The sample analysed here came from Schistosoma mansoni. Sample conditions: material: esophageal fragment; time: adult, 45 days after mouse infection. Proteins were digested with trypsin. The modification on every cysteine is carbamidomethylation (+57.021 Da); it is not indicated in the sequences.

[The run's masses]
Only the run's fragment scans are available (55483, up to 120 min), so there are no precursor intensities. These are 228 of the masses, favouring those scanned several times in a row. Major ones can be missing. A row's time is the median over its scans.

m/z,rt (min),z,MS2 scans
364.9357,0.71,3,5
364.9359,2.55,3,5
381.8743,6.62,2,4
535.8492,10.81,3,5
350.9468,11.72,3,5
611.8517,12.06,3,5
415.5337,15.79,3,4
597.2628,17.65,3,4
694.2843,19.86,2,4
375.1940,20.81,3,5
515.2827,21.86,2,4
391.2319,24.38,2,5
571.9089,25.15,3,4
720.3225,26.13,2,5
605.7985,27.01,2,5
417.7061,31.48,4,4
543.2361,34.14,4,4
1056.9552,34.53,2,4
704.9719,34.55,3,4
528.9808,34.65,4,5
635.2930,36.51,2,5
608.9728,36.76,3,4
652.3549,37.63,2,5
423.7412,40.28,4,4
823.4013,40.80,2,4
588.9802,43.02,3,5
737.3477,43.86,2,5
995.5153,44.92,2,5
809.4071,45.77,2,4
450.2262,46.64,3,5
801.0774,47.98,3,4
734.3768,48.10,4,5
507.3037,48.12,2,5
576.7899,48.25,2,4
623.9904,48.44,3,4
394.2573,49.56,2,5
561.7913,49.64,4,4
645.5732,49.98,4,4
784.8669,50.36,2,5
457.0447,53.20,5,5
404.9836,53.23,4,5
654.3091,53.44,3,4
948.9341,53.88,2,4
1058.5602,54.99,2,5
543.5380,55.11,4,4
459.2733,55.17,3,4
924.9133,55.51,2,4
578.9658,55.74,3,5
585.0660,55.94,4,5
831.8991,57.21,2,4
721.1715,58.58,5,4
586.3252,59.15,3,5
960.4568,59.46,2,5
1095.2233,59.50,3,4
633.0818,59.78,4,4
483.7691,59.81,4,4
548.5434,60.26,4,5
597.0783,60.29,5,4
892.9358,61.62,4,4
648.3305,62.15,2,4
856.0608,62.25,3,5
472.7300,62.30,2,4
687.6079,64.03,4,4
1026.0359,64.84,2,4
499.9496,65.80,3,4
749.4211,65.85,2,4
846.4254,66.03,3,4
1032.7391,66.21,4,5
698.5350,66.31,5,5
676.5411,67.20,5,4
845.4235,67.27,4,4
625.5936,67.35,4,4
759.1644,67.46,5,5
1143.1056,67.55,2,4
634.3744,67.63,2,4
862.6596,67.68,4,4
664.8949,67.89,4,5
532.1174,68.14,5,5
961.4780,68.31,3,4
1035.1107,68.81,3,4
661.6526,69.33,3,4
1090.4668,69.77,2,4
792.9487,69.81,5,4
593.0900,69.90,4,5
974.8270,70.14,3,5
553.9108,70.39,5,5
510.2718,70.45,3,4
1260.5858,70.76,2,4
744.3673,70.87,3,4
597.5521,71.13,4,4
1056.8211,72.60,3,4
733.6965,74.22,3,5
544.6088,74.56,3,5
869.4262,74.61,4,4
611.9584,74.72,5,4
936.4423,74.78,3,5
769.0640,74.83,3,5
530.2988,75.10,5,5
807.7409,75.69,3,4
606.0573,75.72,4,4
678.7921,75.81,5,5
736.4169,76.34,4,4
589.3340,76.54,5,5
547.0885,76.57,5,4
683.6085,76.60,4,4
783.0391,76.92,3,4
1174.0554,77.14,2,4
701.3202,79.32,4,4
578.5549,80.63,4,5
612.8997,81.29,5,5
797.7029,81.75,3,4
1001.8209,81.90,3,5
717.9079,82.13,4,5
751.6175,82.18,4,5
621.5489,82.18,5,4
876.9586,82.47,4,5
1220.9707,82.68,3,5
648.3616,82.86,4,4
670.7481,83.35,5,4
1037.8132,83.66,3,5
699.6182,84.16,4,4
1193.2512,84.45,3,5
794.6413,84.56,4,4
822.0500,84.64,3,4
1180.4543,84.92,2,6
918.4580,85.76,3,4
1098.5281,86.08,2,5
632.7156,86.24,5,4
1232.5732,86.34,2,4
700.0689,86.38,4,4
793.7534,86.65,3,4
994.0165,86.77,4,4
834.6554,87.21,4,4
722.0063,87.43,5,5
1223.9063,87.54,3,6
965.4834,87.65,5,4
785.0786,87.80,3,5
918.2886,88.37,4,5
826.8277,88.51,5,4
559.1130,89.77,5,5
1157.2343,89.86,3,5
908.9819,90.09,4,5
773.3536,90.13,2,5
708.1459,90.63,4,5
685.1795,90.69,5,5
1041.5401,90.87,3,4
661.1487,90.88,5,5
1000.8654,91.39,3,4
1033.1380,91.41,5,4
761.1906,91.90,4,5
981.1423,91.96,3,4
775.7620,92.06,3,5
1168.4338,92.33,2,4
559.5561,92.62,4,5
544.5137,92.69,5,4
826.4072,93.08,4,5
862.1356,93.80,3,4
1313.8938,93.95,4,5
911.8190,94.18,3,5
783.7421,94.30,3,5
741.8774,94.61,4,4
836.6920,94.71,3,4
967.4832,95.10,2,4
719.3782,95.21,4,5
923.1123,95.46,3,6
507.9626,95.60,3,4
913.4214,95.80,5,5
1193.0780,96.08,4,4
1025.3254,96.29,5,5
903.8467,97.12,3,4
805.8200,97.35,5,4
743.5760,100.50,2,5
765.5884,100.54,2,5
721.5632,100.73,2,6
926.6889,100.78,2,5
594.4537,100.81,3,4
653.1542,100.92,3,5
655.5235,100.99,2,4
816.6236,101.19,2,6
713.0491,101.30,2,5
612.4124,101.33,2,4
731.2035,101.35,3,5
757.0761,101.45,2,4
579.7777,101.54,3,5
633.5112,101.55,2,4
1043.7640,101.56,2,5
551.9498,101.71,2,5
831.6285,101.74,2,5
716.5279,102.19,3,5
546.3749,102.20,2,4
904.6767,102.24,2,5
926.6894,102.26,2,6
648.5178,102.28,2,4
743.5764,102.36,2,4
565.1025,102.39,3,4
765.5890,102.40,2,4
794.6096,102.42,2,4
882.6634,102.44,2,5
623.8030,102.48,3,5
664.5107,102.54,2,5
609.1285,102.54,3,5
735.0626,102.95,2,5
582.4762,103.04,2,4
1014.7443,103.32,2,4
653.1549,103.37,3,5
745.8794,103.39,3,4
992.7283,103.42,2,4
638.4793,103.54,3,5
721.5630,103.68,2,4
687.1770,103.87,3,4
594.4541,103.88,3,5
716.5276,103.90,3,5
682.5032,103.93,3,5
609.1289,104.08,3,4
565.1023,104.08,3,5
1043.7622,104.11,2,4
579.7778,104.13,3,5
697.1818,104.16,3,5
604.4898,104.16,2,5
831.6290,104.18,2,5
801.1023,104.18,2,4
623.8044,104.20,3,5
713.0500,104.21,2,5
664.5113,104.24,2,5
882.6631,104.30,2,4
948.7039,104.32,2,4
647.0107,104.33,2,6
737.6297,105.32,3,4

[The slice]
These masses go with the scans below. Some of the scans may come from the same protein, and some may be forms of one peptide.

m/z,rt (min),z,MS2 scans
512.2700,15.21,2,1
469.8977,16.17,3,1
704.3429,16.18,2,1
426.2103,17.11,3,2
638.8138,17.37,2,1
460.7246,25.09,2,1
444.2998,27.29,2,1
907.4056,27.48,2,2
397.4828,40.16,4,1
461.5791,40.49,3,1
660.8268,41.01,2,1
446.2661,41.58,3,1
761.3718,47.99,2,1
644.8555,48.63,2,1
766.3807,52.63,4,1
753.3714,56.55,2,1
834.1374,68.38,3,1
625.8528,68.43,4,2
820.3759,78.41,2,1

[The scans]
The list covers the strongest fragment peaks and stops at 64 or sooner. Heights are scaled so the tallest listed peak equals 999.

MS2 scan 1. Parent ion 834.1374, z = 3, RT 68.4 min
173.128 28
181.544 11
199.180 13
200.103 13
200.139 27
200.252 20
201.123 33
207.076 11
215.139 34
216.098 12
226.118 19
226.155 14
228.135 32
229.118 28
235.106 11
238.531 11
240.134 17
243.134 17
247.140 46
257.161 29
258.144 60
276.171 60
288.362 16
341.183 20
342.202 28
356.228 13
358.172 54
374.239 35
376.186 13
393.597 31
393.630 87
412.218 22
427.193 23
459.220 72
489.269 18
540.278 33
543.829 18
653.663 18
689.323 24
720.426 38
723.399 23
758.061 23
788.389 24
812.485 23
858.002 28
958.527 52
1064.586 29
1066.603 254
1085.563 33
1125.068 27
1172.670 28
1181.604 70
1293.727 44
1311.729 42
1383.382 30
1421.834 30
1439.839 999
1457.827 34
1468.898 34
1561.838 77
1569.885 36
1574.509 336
Explained peaks: internal-SL-CO = 173.128; internal-AQ = 200.103; internal-VQ-CO = 200.139; internal-SL = 201.123; internal-QS = 216.098; internal-KP = 226.155; internal-VQ = 228.135; internal-LD = 229.118; y2-H2O = 257.161; y2-NH3 = 258.144; internal-FK = 276.171; internal-LLD = 342.202; y3-H2O = 356.228; b4 = 358.172; y3 = 374.239; internal-LDF = 376.186; b5-H2O = 427.193; y4 = 489.269; b6-H2O = 540.278; y13 2+ = 720.426; y7 = 812.485; y15 2+ = 858.002; y10 = 1172.670; y13-H2O = 1421.834; y13 = 1439.839
Peptide: TGAQSLLDFKPGLGFRPLLDVQK
ID confidence: fairly confident, 90%
Other candidates: -
Source protein: Sodium/potassium ATPase1 beta subunit (C4PY08)

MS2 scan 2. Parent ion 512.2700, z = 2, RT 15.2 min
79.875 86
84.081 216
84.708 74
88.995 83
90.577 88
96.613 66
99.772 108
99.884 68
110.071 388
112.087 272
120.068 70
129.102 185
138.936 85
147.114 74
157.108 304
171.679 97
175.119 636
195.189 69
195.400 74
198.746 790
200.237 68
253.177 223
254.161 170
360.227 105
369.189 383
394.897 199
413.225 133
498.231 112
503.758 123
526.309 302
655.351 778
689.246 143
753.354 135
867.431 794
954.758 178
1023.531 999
Explained peaks: immonium H = 110.071; immonium R-NH3 = 112.087; y1-H2O = 157.108; y1 = 175.119; b2 = 254.161; b3 = 369.189; y3 = 413.225; b4 = 498.231; precursor-NH3 2+ = 503.758; y4 = 526.309; y5 = 655.351; y6-NH3 = 753.354; y7 = 867.431; precursor = 1023.531
Peptide: RPDEIHTR
ID confidence: confident, 99%
Other candidates: -
Source protein: guanylate kinase (A0A3Q0KMR2)

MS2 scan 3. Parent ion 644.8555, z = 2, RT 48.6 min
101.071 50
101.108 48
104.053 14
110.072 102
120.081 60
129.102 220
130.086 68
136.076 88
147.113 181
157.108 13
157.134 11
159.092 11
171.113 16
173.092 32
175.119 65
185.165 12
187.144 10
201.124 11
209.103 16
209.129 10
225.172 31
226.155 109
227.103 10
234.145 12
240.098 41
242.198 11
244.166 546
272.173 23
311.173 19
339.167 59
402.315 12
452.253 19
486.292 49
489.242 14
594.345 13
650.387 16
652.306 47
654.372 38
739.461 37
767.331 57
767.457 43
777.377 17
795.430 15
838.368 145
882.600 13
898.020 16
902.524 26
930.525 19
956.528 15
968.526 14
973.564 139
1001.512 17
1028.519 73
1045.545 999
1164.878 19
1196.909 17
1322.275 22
Explained peaks: immonium K = 101.108; y1-H2O = 129.102; y1-NH3 = 130.086; immonium Y = 136.076; y1 = 147.113; immonium W = 159.092; y2-H2O = 226.155; a2 = 242.198; y2 = 244.166; b5 = 654.372; a6 = 739.461; b6 = 767.457; a7 = 902.524; b7 = 930.525; y8-H2O = 1001.512; b8-NH3 = 1028.519; b8 = 1045.545
Peptide: RIPTWIYDPK
ID confidence: confident, 99%
Other candidates: -
Source protein: Sodium/potassium ATPase1 beta subunit (C4PY08)

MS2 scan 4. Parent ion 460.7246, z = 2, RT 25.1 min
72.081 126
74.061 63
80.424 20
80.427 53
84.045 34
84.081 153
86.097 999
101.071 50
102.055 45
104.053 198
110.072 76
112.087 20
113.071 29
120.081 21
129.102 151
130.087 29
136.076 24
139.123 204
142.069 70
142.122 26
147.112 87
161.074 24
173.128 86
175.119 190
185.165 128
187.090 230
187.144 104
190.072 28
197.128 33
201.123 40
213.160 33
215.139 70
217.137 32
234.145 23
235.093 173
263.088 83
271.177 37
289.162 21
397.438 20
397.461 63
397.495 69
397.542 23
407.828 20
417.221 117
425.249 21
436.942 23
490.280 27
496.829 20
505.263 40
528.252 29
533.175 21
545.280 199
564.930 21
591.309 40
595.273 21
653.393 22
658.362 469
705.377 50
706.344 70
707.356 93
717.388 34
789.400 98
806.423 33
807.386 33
Explained peaks: immonium Q-NH3 = 84.045; immonium L/I = 86.097; immonium Q = 101.071; immonium M = 104.053; immonium R-NH3 = 112.087; y1 = 175.119; a2 = 235.093; b2 = 263.088; y2 = 289.162; y3 = 417.221; y4-NH3 = 528.252; y4 = 545.280; y5 = 658.362; y6 = 789.400
Peptide: MMLQQNR
ID confidence: confident, 99%
Other candidates: -
Source protein: Eukaryotic translation initiation factor 3 subunit D (A0A5K4F2J9)

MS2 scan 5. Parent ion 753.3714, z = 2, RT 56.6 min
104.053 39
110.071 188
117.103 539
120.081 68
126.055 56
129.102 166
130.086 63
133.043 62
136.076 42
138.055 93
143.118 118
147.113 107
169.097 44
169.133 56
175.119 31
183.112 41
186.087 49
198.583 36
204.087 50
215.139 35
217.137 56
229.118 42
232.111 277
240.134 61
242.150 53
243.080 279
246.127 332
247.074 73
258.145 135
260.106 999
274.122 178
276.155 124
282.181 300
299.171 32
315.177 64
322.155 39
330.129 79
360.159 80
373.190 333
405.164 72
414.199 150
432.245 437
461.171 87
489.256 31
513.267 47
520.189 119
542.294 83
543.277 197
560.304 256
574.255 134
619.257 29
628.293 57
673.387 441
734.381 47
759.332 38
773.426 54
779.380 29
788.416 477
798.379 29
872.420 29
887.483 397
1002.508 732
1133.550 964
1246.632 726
Explained peaks: immonium M = 104.053; y1-H2O = 129.102; y1-NH3 = 130.086; immonium C(cam) = 133.043; y1 = 147.113; internal-QG = 186.087; internal-DI = 229.118; a2 = 232.111; internal-IQ = 242.150; internal-CL-CO = 246.127; internal-MD = 247.074; y2-H2O = 258.145; b2 = 260.106; internal-CL = 274.122; y2 = 276.155; internal-IQG = 299.171; internal-DVD = 330.129; internal-LMD = 360.159; b3 = 373.190; internal-CLM = 405.164; internal-DIQG = 414.199; y4 = 432.245; internal-MDVD = 461.171; internal-CLMD = 520.189; y5-H2O = 542.294; y5-NH3 = 543.277; y5 = 560.304; b5 = 619.257; y6 = 673.387; y7 = 788.416; y8 = 887.483; y9 = 1002.508; y10 = 1133.550; y11 = 1246.632
Peptide: VCLMDVDIQGVEK
ID confidence: confident, 99%
Other candidates: -
Source protein: guanylate kinase (A0A3Q0KMR2)

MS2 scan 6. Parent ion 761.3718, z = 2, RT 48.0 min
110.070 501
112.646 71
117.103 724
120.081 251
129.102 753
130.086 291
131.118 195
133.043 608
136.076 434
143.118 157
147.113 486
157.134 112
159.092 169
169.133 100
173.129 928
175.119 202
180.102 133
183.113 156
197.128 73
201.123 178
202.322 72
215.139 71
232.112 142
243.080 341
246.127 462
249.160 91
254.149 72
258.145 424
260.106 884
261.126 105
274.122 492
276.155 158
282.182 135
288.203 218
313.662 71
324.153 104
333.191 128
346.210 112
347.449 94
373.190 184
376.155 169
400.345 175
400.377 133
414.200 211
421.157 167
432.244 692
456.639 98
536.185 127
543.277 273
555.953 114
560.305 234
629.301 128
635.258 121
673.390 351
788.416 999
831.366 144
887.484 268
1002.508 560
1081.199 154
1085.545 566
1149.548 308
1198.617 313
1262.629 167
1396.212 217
Compared with scan 5, the neutral mass is about 16.00 Da heavier. The peaks in common include scan 5's y1, y2, y4, y5, y6, y7, y8 and y9. Moved by the same mass: that scan's b5 to 635.258, y10 to 1149.548, y11 to 1262.629.
Explained peaks: y1-H2O = 129.102; y1-NH3 = 130.086; immonium C(cam) = 133.043; y1 = 147.113; a2 = 232.112; y2-H2O = 258.145; b2 = 260.106; y2 = 276.155; b3 = 373.190; internal-LM(+15.99)D = 376.155; internal-DIQG = 414.200; internal-CLM(+15.99) = 421.157; y4 = 432.244; internal-CLM(+15.99)D = 536.185; y5-NH3 = 543.277; y5 = 560.305; b5 = 635.258; y6 = 673.390; y7 = 788.416; y8 = 887.484; y9 = 1002.508; y10-CH4SO = 1085.545; y10 = 1149.548; y11 = 1262.629
Peptide: VCLM(+15.99)DVDIQGVEK
ID confidence: confident, 99%
Other candidates: -
Source protein: guanylate kinase (A0A3Q0KMR2)

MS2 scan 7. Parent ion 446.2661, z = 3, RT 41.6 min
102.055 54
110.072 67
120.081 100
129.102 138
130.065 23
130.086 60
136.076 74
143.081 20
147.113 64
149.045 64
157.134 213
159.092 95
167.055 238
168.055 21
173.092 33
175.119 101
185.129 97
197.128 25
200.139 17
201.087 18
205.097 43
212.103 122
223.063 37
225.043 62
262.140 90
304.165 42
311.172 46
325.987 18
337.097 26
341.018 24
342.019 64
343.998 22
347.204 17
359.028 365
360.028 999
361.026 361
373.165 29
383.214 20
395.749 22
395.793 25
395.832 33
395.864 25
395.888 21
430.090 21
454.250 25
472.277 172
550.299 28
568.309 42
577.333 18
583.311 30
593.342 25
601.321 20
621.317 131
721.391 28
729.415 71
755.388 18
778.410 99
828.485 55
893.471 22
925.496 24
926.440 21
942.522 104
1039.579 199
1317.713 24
Explained peaks: immonium E = 102.055; y1-H2O = 129.102; y1-NH3 = 130.086; y1 = 147.113; a2 = 157.134; b2 = 185.129; y2 = 262.140; internal-PNV = 311.172; y4 = 472.277; internal-PNVKE = 568.309; y5-H2O = 583.311; y5 = 601.321; y6 = 729.415; y7 = 828.485; y8-NH3 = 925.496; y8 = 942.522; y9 = 1039.579
Peptide: LALPNVKEPIDK
ID confidence: confident, 99%
Other candidates: -
Source protein: Eukaryotic translation initiation factor 3 subunit D (A0A5K4F2J9)

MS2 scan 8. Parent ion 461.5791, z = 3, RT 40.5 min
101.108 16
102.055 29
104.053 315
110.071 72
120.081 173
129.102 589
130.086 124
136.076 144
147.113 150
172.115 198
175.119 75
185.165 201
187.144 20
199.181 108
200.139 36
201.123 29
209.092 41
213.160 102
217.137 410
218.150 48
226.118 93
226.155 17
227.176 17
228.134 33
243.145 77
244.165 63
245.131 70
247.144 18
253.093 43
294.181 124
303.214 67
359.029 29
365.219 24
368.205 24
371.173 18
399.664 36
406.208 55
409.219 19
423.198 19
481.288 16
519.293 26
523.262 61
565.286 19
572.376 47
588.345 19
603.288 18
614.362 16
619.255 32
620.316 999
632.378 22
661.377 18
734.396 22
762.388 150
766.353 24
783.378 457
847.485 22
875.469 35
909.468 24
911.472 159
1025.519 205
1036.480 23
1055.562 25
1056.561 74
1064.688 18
Explained peaks: immonium K = 101.108; immonium M = 104.053; immonium F = 120.081; immonium Y = 136.076; y1 = 175.119; internal-LI-CO = 199.181; internal-IN-CO = 200.139; a2 = 217.137; internal-LI = 227.176; internal-IN = 228.134; internal-NK = 243.145; b2 = 245.131; internal-NKY = 406.208; y3 = 409.219; internal-INKY = 519.293; y4 = 523.262; y5-NH3 = 603.288; y5 = 620.316; y6-NH3 = 766.353; y6 = 783.378; y7 = 911.472; y8 = 1025.519
Peptide: MLINKYPNSFR
ID confidence: confident, 99%
Other candidates: -
Source protein: guanylate kinase (A0A3Q0KMR2)

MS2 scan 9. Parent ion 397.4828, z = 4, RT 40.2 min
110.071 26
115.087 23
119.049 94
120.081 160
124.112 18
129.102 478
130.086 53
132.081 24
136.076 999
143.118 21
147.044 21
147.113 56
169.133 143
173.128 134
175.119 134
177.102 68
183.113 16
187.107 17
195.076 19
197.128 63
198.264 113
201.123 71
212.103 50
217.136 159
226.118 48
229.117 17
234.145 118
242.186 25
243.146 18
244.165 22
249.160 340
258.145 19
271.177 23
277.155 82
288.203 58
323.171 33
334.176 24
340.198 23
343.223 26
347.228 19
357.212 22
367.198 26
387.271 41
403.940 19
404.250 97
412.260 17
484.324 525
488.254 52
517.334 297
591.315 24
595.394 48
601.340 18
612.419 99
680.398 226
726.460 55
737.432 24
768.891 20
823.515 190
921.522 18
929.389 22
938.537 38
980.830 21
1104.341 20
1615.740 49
Explained peaks: immonium Y = 136.076; internal-PV-CO = 169.133; y1 = 175.119; internal-PV = 197.128; internal-PN = 212.103; internal-LK = 242.186; internal-NK = 243.146; a2 = 249.160; y2-NH3 = 271.177; b2 = 277.155; y2 = 288.203; internal-PNK = 340.198; internal-LKD = 357.212; y3 = 387.271; y7 2+ = 412.260; y4 = 484.324; b8 2+ = 488.254; y5-NH3 = 595.394; y5 = 612.419; y6 = 726.460; y7 = 823.515; y8-NH3 = 921.522; y8 = 938.537
Peptide: YLMLKDPNKPVLR
ID confidence: confident, 99%
Other candidates: -
Source protein: Eukaryotic translation initiation factor 3 subunit D (A0A5K4F2J9)

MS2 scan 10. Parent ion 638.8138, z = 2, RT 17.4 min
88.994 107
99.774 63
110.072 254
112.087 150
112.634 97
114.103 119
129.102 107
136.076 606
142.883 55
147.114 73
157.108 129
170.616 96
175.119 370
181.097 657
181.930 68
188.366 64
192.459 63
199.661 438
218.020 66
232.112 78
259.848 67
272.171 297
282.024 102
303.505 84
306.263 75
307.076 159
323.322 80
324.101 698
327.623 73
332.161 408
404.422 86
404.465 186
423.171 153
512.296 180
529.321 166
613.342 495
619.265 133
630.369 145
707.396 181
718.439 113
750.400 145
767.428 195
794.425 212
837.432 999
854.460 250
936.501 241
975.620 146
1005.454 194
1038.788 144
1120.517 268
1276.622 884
Explained peaks: immonium H = 110.072; immonium R-NH3 = 112.087; immonium Y = 136.076; y1-H2O = 157.108; y1 = 175.119; y2 = 272.171; b2 = 324.101; b3 = 423.171; y4-NH3 = 512.296; y4 = 529.321; y5-NH3 = 613.342; y5 = 630.369; y6-NH3 = 750.400; y6 = 767.428; y7-NH3 = 837.432; y7 = 854.460; y8-NH3 = 936.501; b8 = 1005.454; precursor = 1276.622
Peptide: YCVSHTTRPR
ID confidence: confident, 99%
Other candidates: -
Source protein: guanylate kinase (A0A3Q0KMR2)

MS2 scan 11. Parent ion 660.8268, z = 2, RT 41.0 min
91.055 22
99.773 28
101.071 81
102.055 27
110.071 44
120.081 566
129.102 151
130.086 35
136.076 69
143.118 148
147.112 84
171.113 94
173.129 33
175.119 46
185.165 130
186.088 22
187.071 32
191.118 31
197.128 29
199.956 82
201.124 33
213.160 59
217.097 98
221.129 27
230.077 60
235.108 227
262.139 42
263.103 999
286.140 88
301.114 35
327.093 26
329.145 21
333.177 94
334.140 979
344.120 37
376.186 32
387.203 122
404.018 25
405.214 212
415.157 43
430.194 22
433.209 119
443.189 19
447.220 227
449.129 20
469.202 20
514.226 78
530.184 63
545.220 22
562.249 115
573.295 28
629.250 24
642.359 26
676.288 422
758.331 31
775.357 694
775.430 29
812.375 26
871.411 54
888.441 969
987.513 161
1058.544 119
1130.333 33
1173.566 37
Explained peaks: immonium F = 120.081; y1-H2O = 129.102; y1-NH3 = 130.086; internal-AV-CO = 143.118; y1 = 147.112; internal-AV = 171.113; internal-VI-CO = 185.165; internal-NA = 186.088; internal-DA = 187.071; internal-VI = 213.160; internal-ND = 230.077; a2 = 235.108; y2 = 262.139; b2 = 263.103; internal-DAV = 286.140; internal-DNA = 301.114; internal-VND = 329.145; y3 = 333.177; b3 = 334.140; internal-NDN = 344.120; a4 = 405.214; internal-NDNA = 415.157; y4-NH3 = 430.194; b4 = 433.209; internal-VNDN = 443.189; y4 = 447.220; y5-NH3 = 545.220; y5 = 562.249; y6 = 676.288; y7-NH3 = 758.331; y7 = 775.357; y8-NH3 = 871.411; y8 = 888.441; y9 = 987.513; y10 = 1058.544; y11 = 1173.566
Peptide: FDAVIVNDNADK
ID confidence: confident, 99%
Other candidates: -
Source protein: guanylate kinase (A0A3Q0KMR2)

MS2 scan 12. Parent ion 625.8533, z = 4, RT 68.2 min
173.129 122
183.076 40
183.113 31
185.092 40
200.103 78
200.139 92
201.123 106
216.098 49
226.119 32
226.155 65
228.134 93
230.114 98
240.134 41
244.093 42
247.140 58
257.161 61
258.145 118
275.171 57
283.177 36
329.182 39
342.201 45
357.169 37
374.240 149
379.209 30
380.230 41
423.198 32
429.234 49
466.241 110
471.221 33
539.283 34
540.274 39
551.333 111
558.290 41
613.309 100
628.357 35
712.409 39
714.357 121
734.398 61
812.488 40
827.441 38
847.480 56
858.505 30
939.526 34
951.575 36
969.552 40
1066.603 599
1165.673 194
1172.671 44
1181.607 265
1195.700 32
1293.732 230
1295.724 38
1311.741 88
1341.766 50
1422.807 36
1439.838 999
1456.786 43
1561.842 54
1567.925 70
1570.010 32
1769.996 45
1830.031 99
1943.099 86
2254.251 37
Same neutral mass as scan 1, at another charge and at about the same time. Recurring here: scan 1's y3, y7, y10 and y13.
Explained peaks: b3 = 230.114; y2-H2O = 257.161; y2-NH3 = 258.145; y2 = 275.171; internal-KPG = 283.177; internal-QSL = 329.182; internal-LLD = 342.201; y3 = 374.240; internal-SLLD = 429.234; b6-H2O = 540.274; b6 = 558.290; internal-PGLGFR = 628.357; y7 = 812.488; y10 = 1172.671; y13-NH3 = 1422.807; y13 = 1439.838; y14 = 1567.925; y16 = 1830.031; y17 = 1943.099; y20-NH3 = 2254.251
Peptide: TGAQSLLDFKPGLGFRPLLDVQK
ID confidence: fairly confident, 90%
Other candidates: -
Source protein: Sodium/potassium ATPase1 beta subunit (C4PY08)
Further peaks fit a co-eluting peptide: NLNEINKIPGPKPWALTFSFGR, charge 4, m/z 625.59; its peaks: b2 = 228.134; y3 = 379.209; y4 = 466.241; b4 = 471.221; y5 = 613.309; y6 = 714.357; y7 = 827.441; b8 = 939.526; y10 = 1181.607

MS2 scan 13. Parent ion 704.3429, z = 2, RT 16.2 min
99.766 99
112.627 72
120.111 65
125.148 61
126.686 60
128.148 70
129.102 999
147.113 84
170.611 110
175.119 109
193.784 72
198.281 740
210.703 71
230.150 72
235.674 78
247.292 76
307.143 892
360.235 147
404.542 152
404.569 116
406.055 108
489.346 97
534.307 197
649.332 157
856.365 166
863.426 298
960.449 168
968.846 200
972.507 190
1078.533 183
Explained peaks: y1-H2O = 129.102; y1 = 147.113; y2 = 307.143; y4 = 534.307; y5 = 649.332; b8-H2O = 856.365; y7 = 863.426
Peptide: EGETKDVDKVCK
ID confidence: fairly confident, 90%
Other candidates: -
Source protein: Sodium/potassium ATPase1 beta subunit (C4PY08)

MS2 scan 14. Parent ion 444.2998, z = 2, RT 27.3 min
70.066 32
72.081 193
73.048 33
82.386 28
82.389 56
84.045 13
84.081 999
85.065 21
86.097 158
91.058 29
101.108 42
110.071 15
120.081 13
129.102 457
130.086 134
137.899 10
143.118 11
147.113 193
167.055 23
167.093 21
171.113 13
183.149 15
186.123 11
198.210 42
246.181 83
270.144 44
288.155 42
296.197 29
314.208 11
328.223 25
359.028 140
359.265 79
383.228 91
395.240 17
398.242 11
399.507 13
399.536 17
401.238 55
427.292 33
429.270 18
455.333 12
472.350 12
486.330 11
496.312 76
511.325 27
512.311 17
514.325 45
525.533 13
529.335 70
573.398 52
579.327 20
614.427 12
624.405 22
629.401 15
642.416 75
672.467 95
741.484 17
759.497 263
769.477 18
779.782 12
Explained peaks: immonium V = 72.081; immonium K-NH3 = 84.081; immonium L/I = 86.097; a1 = 101.108; y1-H2O = 129.102; y1-NH3 = 130.086; y1 = 147.113; y2 = 246.181; internal-SVT-H2O = 270.144; internal-SVT = 288.155; internal-VTI-H2O = 296.197; internal-VTI = 314.208; y6-NH3 2+ = 328.223; y3 = 359.265; b4-H2O = 398.242; internal-SVTI = 401.238; internal-VTIL = 427.292; y4 = 472.350; b5-H2O = 511.325; b5-NH3 = 512.311; b5 = 529.335; y5 = 573.398; a6 = 614.427; b6-H2O = 624.405; b6 = 642.416; y6 = 672.467; b7 = 741.484; y7 = 759.497
Peptide: KSVTILVK
ID confidence: confident, 99%
Other candidates: -
Source protein: Sodium/potassium ATPase1 beta subunit (C4PY08)

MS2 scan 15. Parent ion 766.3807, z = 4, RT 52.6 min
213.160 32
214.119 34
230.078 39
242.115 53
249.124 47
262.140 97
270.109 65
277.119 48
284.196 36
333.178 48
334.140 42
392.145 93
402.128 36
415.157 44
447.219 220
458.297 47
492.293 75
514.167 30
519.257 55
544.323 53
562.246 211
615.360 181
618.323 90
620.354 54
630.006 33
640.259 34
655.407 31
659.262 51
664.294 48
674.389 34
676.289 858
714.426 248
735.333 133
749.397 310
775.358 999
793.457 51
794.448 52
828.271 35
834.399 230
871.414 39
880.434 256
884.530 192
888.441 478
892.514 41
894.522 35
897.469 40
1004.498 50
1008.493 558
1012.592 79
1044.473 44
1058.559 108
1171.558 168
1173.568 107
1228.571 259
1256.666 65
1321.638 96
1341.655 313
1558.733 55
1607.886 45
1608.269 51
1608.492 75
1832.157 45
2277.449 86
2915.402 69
Compared with scan 11, the neutral mass is about 1741.85 Da heavier. Recurring here: scan 11's y3, y4, y5, y6, y7, y8, y10 and y11.
Explained peaks: internal-VI = 213.160; internal-VN = 214.119; internal-ND = 230.078; y2 = 262.140; b3 = 284.196; y3 = 333.178; internal-FDA = 334.140; internal-NDNA = 415.157; y4 = 447.219; b5 = 492.293; y5 = 562.246; b6 = 620.354; y6-NH3 = 659.262; y6 = 676.289; b7 = 749.397; y7 = 775.358; y8-NH3 = 871.414; b8 = 880.434; y8 = 888.441; b9 = 1008.493; y10 = 1058.559; b10 = 1171.558; y11 = 1173.568; b11 = 1228.571; b12 = 1341.655
Peptide: LAVAHQEMQYGISEGKFDAVIVNDNADK
ID confidence: confident, 99%
Other candidates: -
Source protein: guanylate kinase (A0A3Q0KMR2)
Further peaks fit a co-eluting peptide: FEDEQGLVAQLQR, charge 2, m/z 766.89; its peaks: b2 = 277.119; b3 = 392.145; y4 = 544.323; y5 = 615.360; y6 = 714.426; y8 = 884.530; y9 = 1012.592; y11 = 1256.666

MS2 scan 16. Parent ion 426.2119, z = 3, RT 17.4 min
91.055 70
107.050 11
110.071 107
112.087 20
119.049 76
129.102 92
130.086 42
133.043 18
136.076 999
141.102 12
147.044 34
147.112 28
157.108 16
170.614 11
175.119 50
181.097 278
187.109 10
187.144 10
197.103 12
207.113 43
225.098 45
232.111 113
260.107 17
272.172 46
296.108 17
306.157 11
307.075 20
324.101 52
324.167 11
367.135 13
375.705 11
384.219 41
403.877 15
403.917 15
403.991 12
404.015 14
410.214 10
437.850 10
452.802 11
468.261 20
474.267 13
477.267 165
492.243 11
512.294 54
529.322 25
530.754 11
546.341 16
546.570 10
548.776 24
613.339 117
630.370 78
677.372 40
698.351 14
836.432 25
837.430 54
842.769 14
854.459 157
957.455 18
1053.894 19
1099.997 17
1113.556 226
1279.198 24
Same neutral mass as scan 10, in a different charge state and at about the same time. Recurring here: that scan's b2, y1, y2, y4, y5 and y7.
Explained peaks: immonium H = 110.071; immonium R-NH3 = 112.087; immonium C(cam) = 133.043; immonium Y = 136.076; y1-H2O = 157.108; y1 = 175.119; internal-VS = 187.109; internal-SH-CO = 197.103; internal-SH = 225.098; internal-CV-CO = 232.111; internal-CV = 260.107; y2 = 272.172; a2 = 296.108; internal-VSH-H2O = 306.157; b2 = 324.101; internal-VSH = 324.167; y6-NH3 2+ = 375.705; y6 2+ = 384.219; y8-H2O 2+ = 468.261; y8 2+ = 477.267; y4-NH3 = 512.294; y4 = 529.322; y5-NH3 = 613.339; y5 = 630.370; y7-NH3 = 837.430; y7 = 854.459; y9 = 1113.556
Peptide: YCVSHTTRPR
ID confidence: confident, 99%
Other candidates: -
Source protein: guanylate kinase (A0A3Q0KMR2)

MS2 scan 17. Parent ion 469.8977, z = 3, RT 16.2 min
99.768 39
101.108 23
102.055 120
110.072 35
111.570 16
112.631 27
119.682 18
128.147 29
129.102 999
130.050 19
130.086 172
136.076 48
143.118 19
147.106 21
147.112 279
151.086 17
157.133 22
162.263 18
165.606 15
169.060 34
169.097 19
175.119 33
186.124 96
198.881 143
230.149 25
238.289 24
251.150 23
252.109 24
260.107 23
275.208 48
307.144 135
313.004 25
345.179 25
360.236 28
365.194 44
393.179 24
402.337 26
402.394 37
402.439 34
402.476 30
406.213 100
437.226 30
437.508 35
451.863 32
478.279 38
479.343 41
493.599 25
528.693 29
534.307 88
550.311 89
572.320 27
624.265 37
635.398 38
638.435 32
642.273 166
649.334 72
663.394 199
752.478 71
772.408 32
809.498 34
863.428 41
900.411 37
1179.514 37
The same neutral mass as scan 13, in a different charge state and at about the same time. The peaks in common include that scan's y1, y2, y4, y5 and y7.
Explained peaks: immonium K = 101.108; a1 = 102.055; y1-H2O = 129.102; y1-NH3 = 130.086; y1 = 147.112; b2-H2O = 169.060; y2 = 307.144; internal-TKD = 345.179; y3 = 406.213; y4 = 534.307; b6-H2O = 642.273; y5 = 649.334; y7 = 863.428
Peptide: EGETKDVDKVCK
ID confidence: confident, 99%
Other candidates: -
Source protein: Sodium/potassium ATPase1 beta subunit (C4PY08)
Further peaks fit a co-eluting peptide: GKNHLIKK, charge 2, m/z 469.30; its peaks: b2 = 186.124; y2 = 275.208; b4 = 437.226; b5 = 550.311; y5 = 638.435; b6 = 663.394; y6 = 752.478

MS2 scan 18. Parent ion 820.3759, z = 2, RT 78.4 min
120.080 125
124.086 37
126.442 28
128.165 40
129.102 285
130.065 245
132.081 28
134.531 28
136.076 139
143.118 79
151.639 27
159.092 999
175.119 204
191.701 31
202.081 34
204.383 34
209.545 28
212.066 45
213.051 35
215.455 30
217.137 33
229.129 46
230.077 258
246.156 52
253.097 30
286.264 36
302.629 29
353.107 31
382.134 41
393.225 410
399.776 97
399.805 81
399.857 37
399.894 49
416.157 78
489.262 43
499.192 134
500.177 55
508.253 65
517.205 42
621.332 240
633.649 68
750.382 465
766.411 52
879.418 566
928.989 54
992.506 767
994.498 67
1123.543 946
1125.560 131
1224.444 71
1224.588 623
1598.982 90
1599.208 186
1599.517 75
Explained peaks: immonium F = 120.080; immonium W = 159.092; y1 = 175.119; a2 = 202.081; b2-H2O = 212.066; b2-NH3 = 213.051; y2-NH3 = 229.129; b2 = 230.077; y2 = 246.156; y3 = 393.225; b3 = 416.157; b4-H2O = 499.192; b4-NH3 = 500.177; y4 = 508.253; b4 = 517.205; y5 = 621.332; y6 = 750.382; y7 = 879.418; y8 = 992.506; y9 = 1123.543; y10 = 1224.588
Peptide: DNWTMLEELDFAR
ID confidence: confident, 99%
Other candidates: -
Source protein: Eukaryotic translation initiation factor 3 subunit D (A0A5K4F2J9)

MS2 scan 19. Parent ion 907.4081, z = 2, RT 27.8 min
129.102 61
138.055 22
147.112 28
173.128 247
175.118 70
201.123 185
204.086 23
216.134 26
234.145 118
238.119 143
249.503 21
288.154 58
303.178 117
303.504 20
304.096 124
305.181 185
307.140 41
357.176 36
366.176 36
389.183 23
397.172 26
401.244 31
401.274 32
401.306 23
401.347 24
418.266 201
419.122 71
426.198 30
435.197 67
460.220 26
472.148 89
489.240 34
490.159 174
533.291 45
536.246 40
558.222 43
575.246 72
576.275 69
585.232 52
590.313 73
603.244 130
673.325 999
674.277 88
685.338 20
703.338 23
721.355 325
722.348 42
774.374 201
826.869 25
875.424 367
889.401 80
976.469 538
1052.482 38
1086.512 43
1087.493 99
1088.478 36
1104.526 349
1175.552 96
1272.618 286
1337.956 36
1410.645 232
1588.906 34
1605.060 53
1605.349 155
Explained peaks: -
Peptide: unassigned

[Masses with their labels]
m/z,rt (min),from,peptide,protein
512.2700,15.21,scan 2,RPDEIHTR,guanylate kinase (A0A3Q0KMR2)
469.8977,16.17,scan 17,EGETKDVDKVCK,Sodium/potassium ATPase1 beta subunit (C4PY08)
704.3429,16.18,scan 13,EGETKDVDKVCK,Sodium/potassium ATPase1 beta subunit (C4PY08)
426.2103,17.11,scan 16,YCVSHTTRPR,guanylate kinase (A0A3Q0KMR2)
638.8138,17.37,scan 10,YCVSHTTRPR,guanylate kinase (A0A3Q0KMR2)
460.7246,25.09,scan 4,MMLQQNR,Eukaryotic translation initiation factor 3 subunit D (A0A5K4F2J9)
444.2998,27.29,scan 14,KSVTILVK,Sodium/potassium ATPase1 beta subunit (C4PY08)
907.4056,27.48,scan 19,unknown,-
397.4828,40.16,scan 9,YLMLKDPNKPVLR,Eukaryotic translation initiation factor 3 subunit D (A0A5K4F2J9)
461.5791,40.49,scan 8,MLINKYPNSFR,guanylate kinase (A0A3Q0KMR2)
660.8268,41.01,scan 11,FDAVIVNDNADK,guanylate kinase (A0A3Q0KMR2)
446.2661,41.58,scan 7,LALPNVKEPIDK,Eukaryotic translation initiation factor 3 subunit D (A0A5K4F2J9)
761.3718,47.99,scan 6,VCLM(+15.99)DVDIQGVEK,guanylate kinase (A0A3Q0KMR2)
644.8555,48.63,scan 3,RIPTWIYDPK,Sodium/potassium ATPase1 beta subunit (C4PY08)
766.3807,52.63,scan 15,LAVAHQEMQYGISEGKFDAVIVNDNADK,guanylate kinase (A0A3Q0KMR2)
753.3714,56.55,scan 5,VCLMDVDIQGVEK,guanylate kinase (A0A3Q0KMR2)
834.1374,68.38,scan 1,TGAQSLLDFKPGLGFRPLLDVQK,Sodium/potassium ATPase1 beta subunit (C4PY08)
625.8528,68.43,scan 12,TGAQSLLDFKPGLGFRPLLDVQK,Sodium/potassium ATPase1 beta subunit (C4PY08)
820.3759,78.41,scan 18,DNWTMLEELDFAR,Eukaryotic translation initiation factor 3 subunit D (A0A5K4F2J9)

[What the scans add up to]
- Scans 1, 3, 12, 13, 14 and 17: 4 peptides of Sodium/potassium ATPase1 beta subunit (C4PY08). These scans cover residues 20-29, 79-101, 146-157 and 265-272 of its 293 residues.
- Scans 2, 5, 6, 8, 10, 11, 15 and 16: 6 peptides of guanylate kinase (A0A3Q0KMR2). These scans cover residues 28-56, 102-114 and 154-181 of its 196 residues.
- Scans 4, 7, 9 and 18: 4 peptides of Eukaryotic translation initiation factor 3 subunit D (A0A5K4F2J9). These scans cover residues 152-158, 207-219, 223-234 and 568-580 of its 632 residues.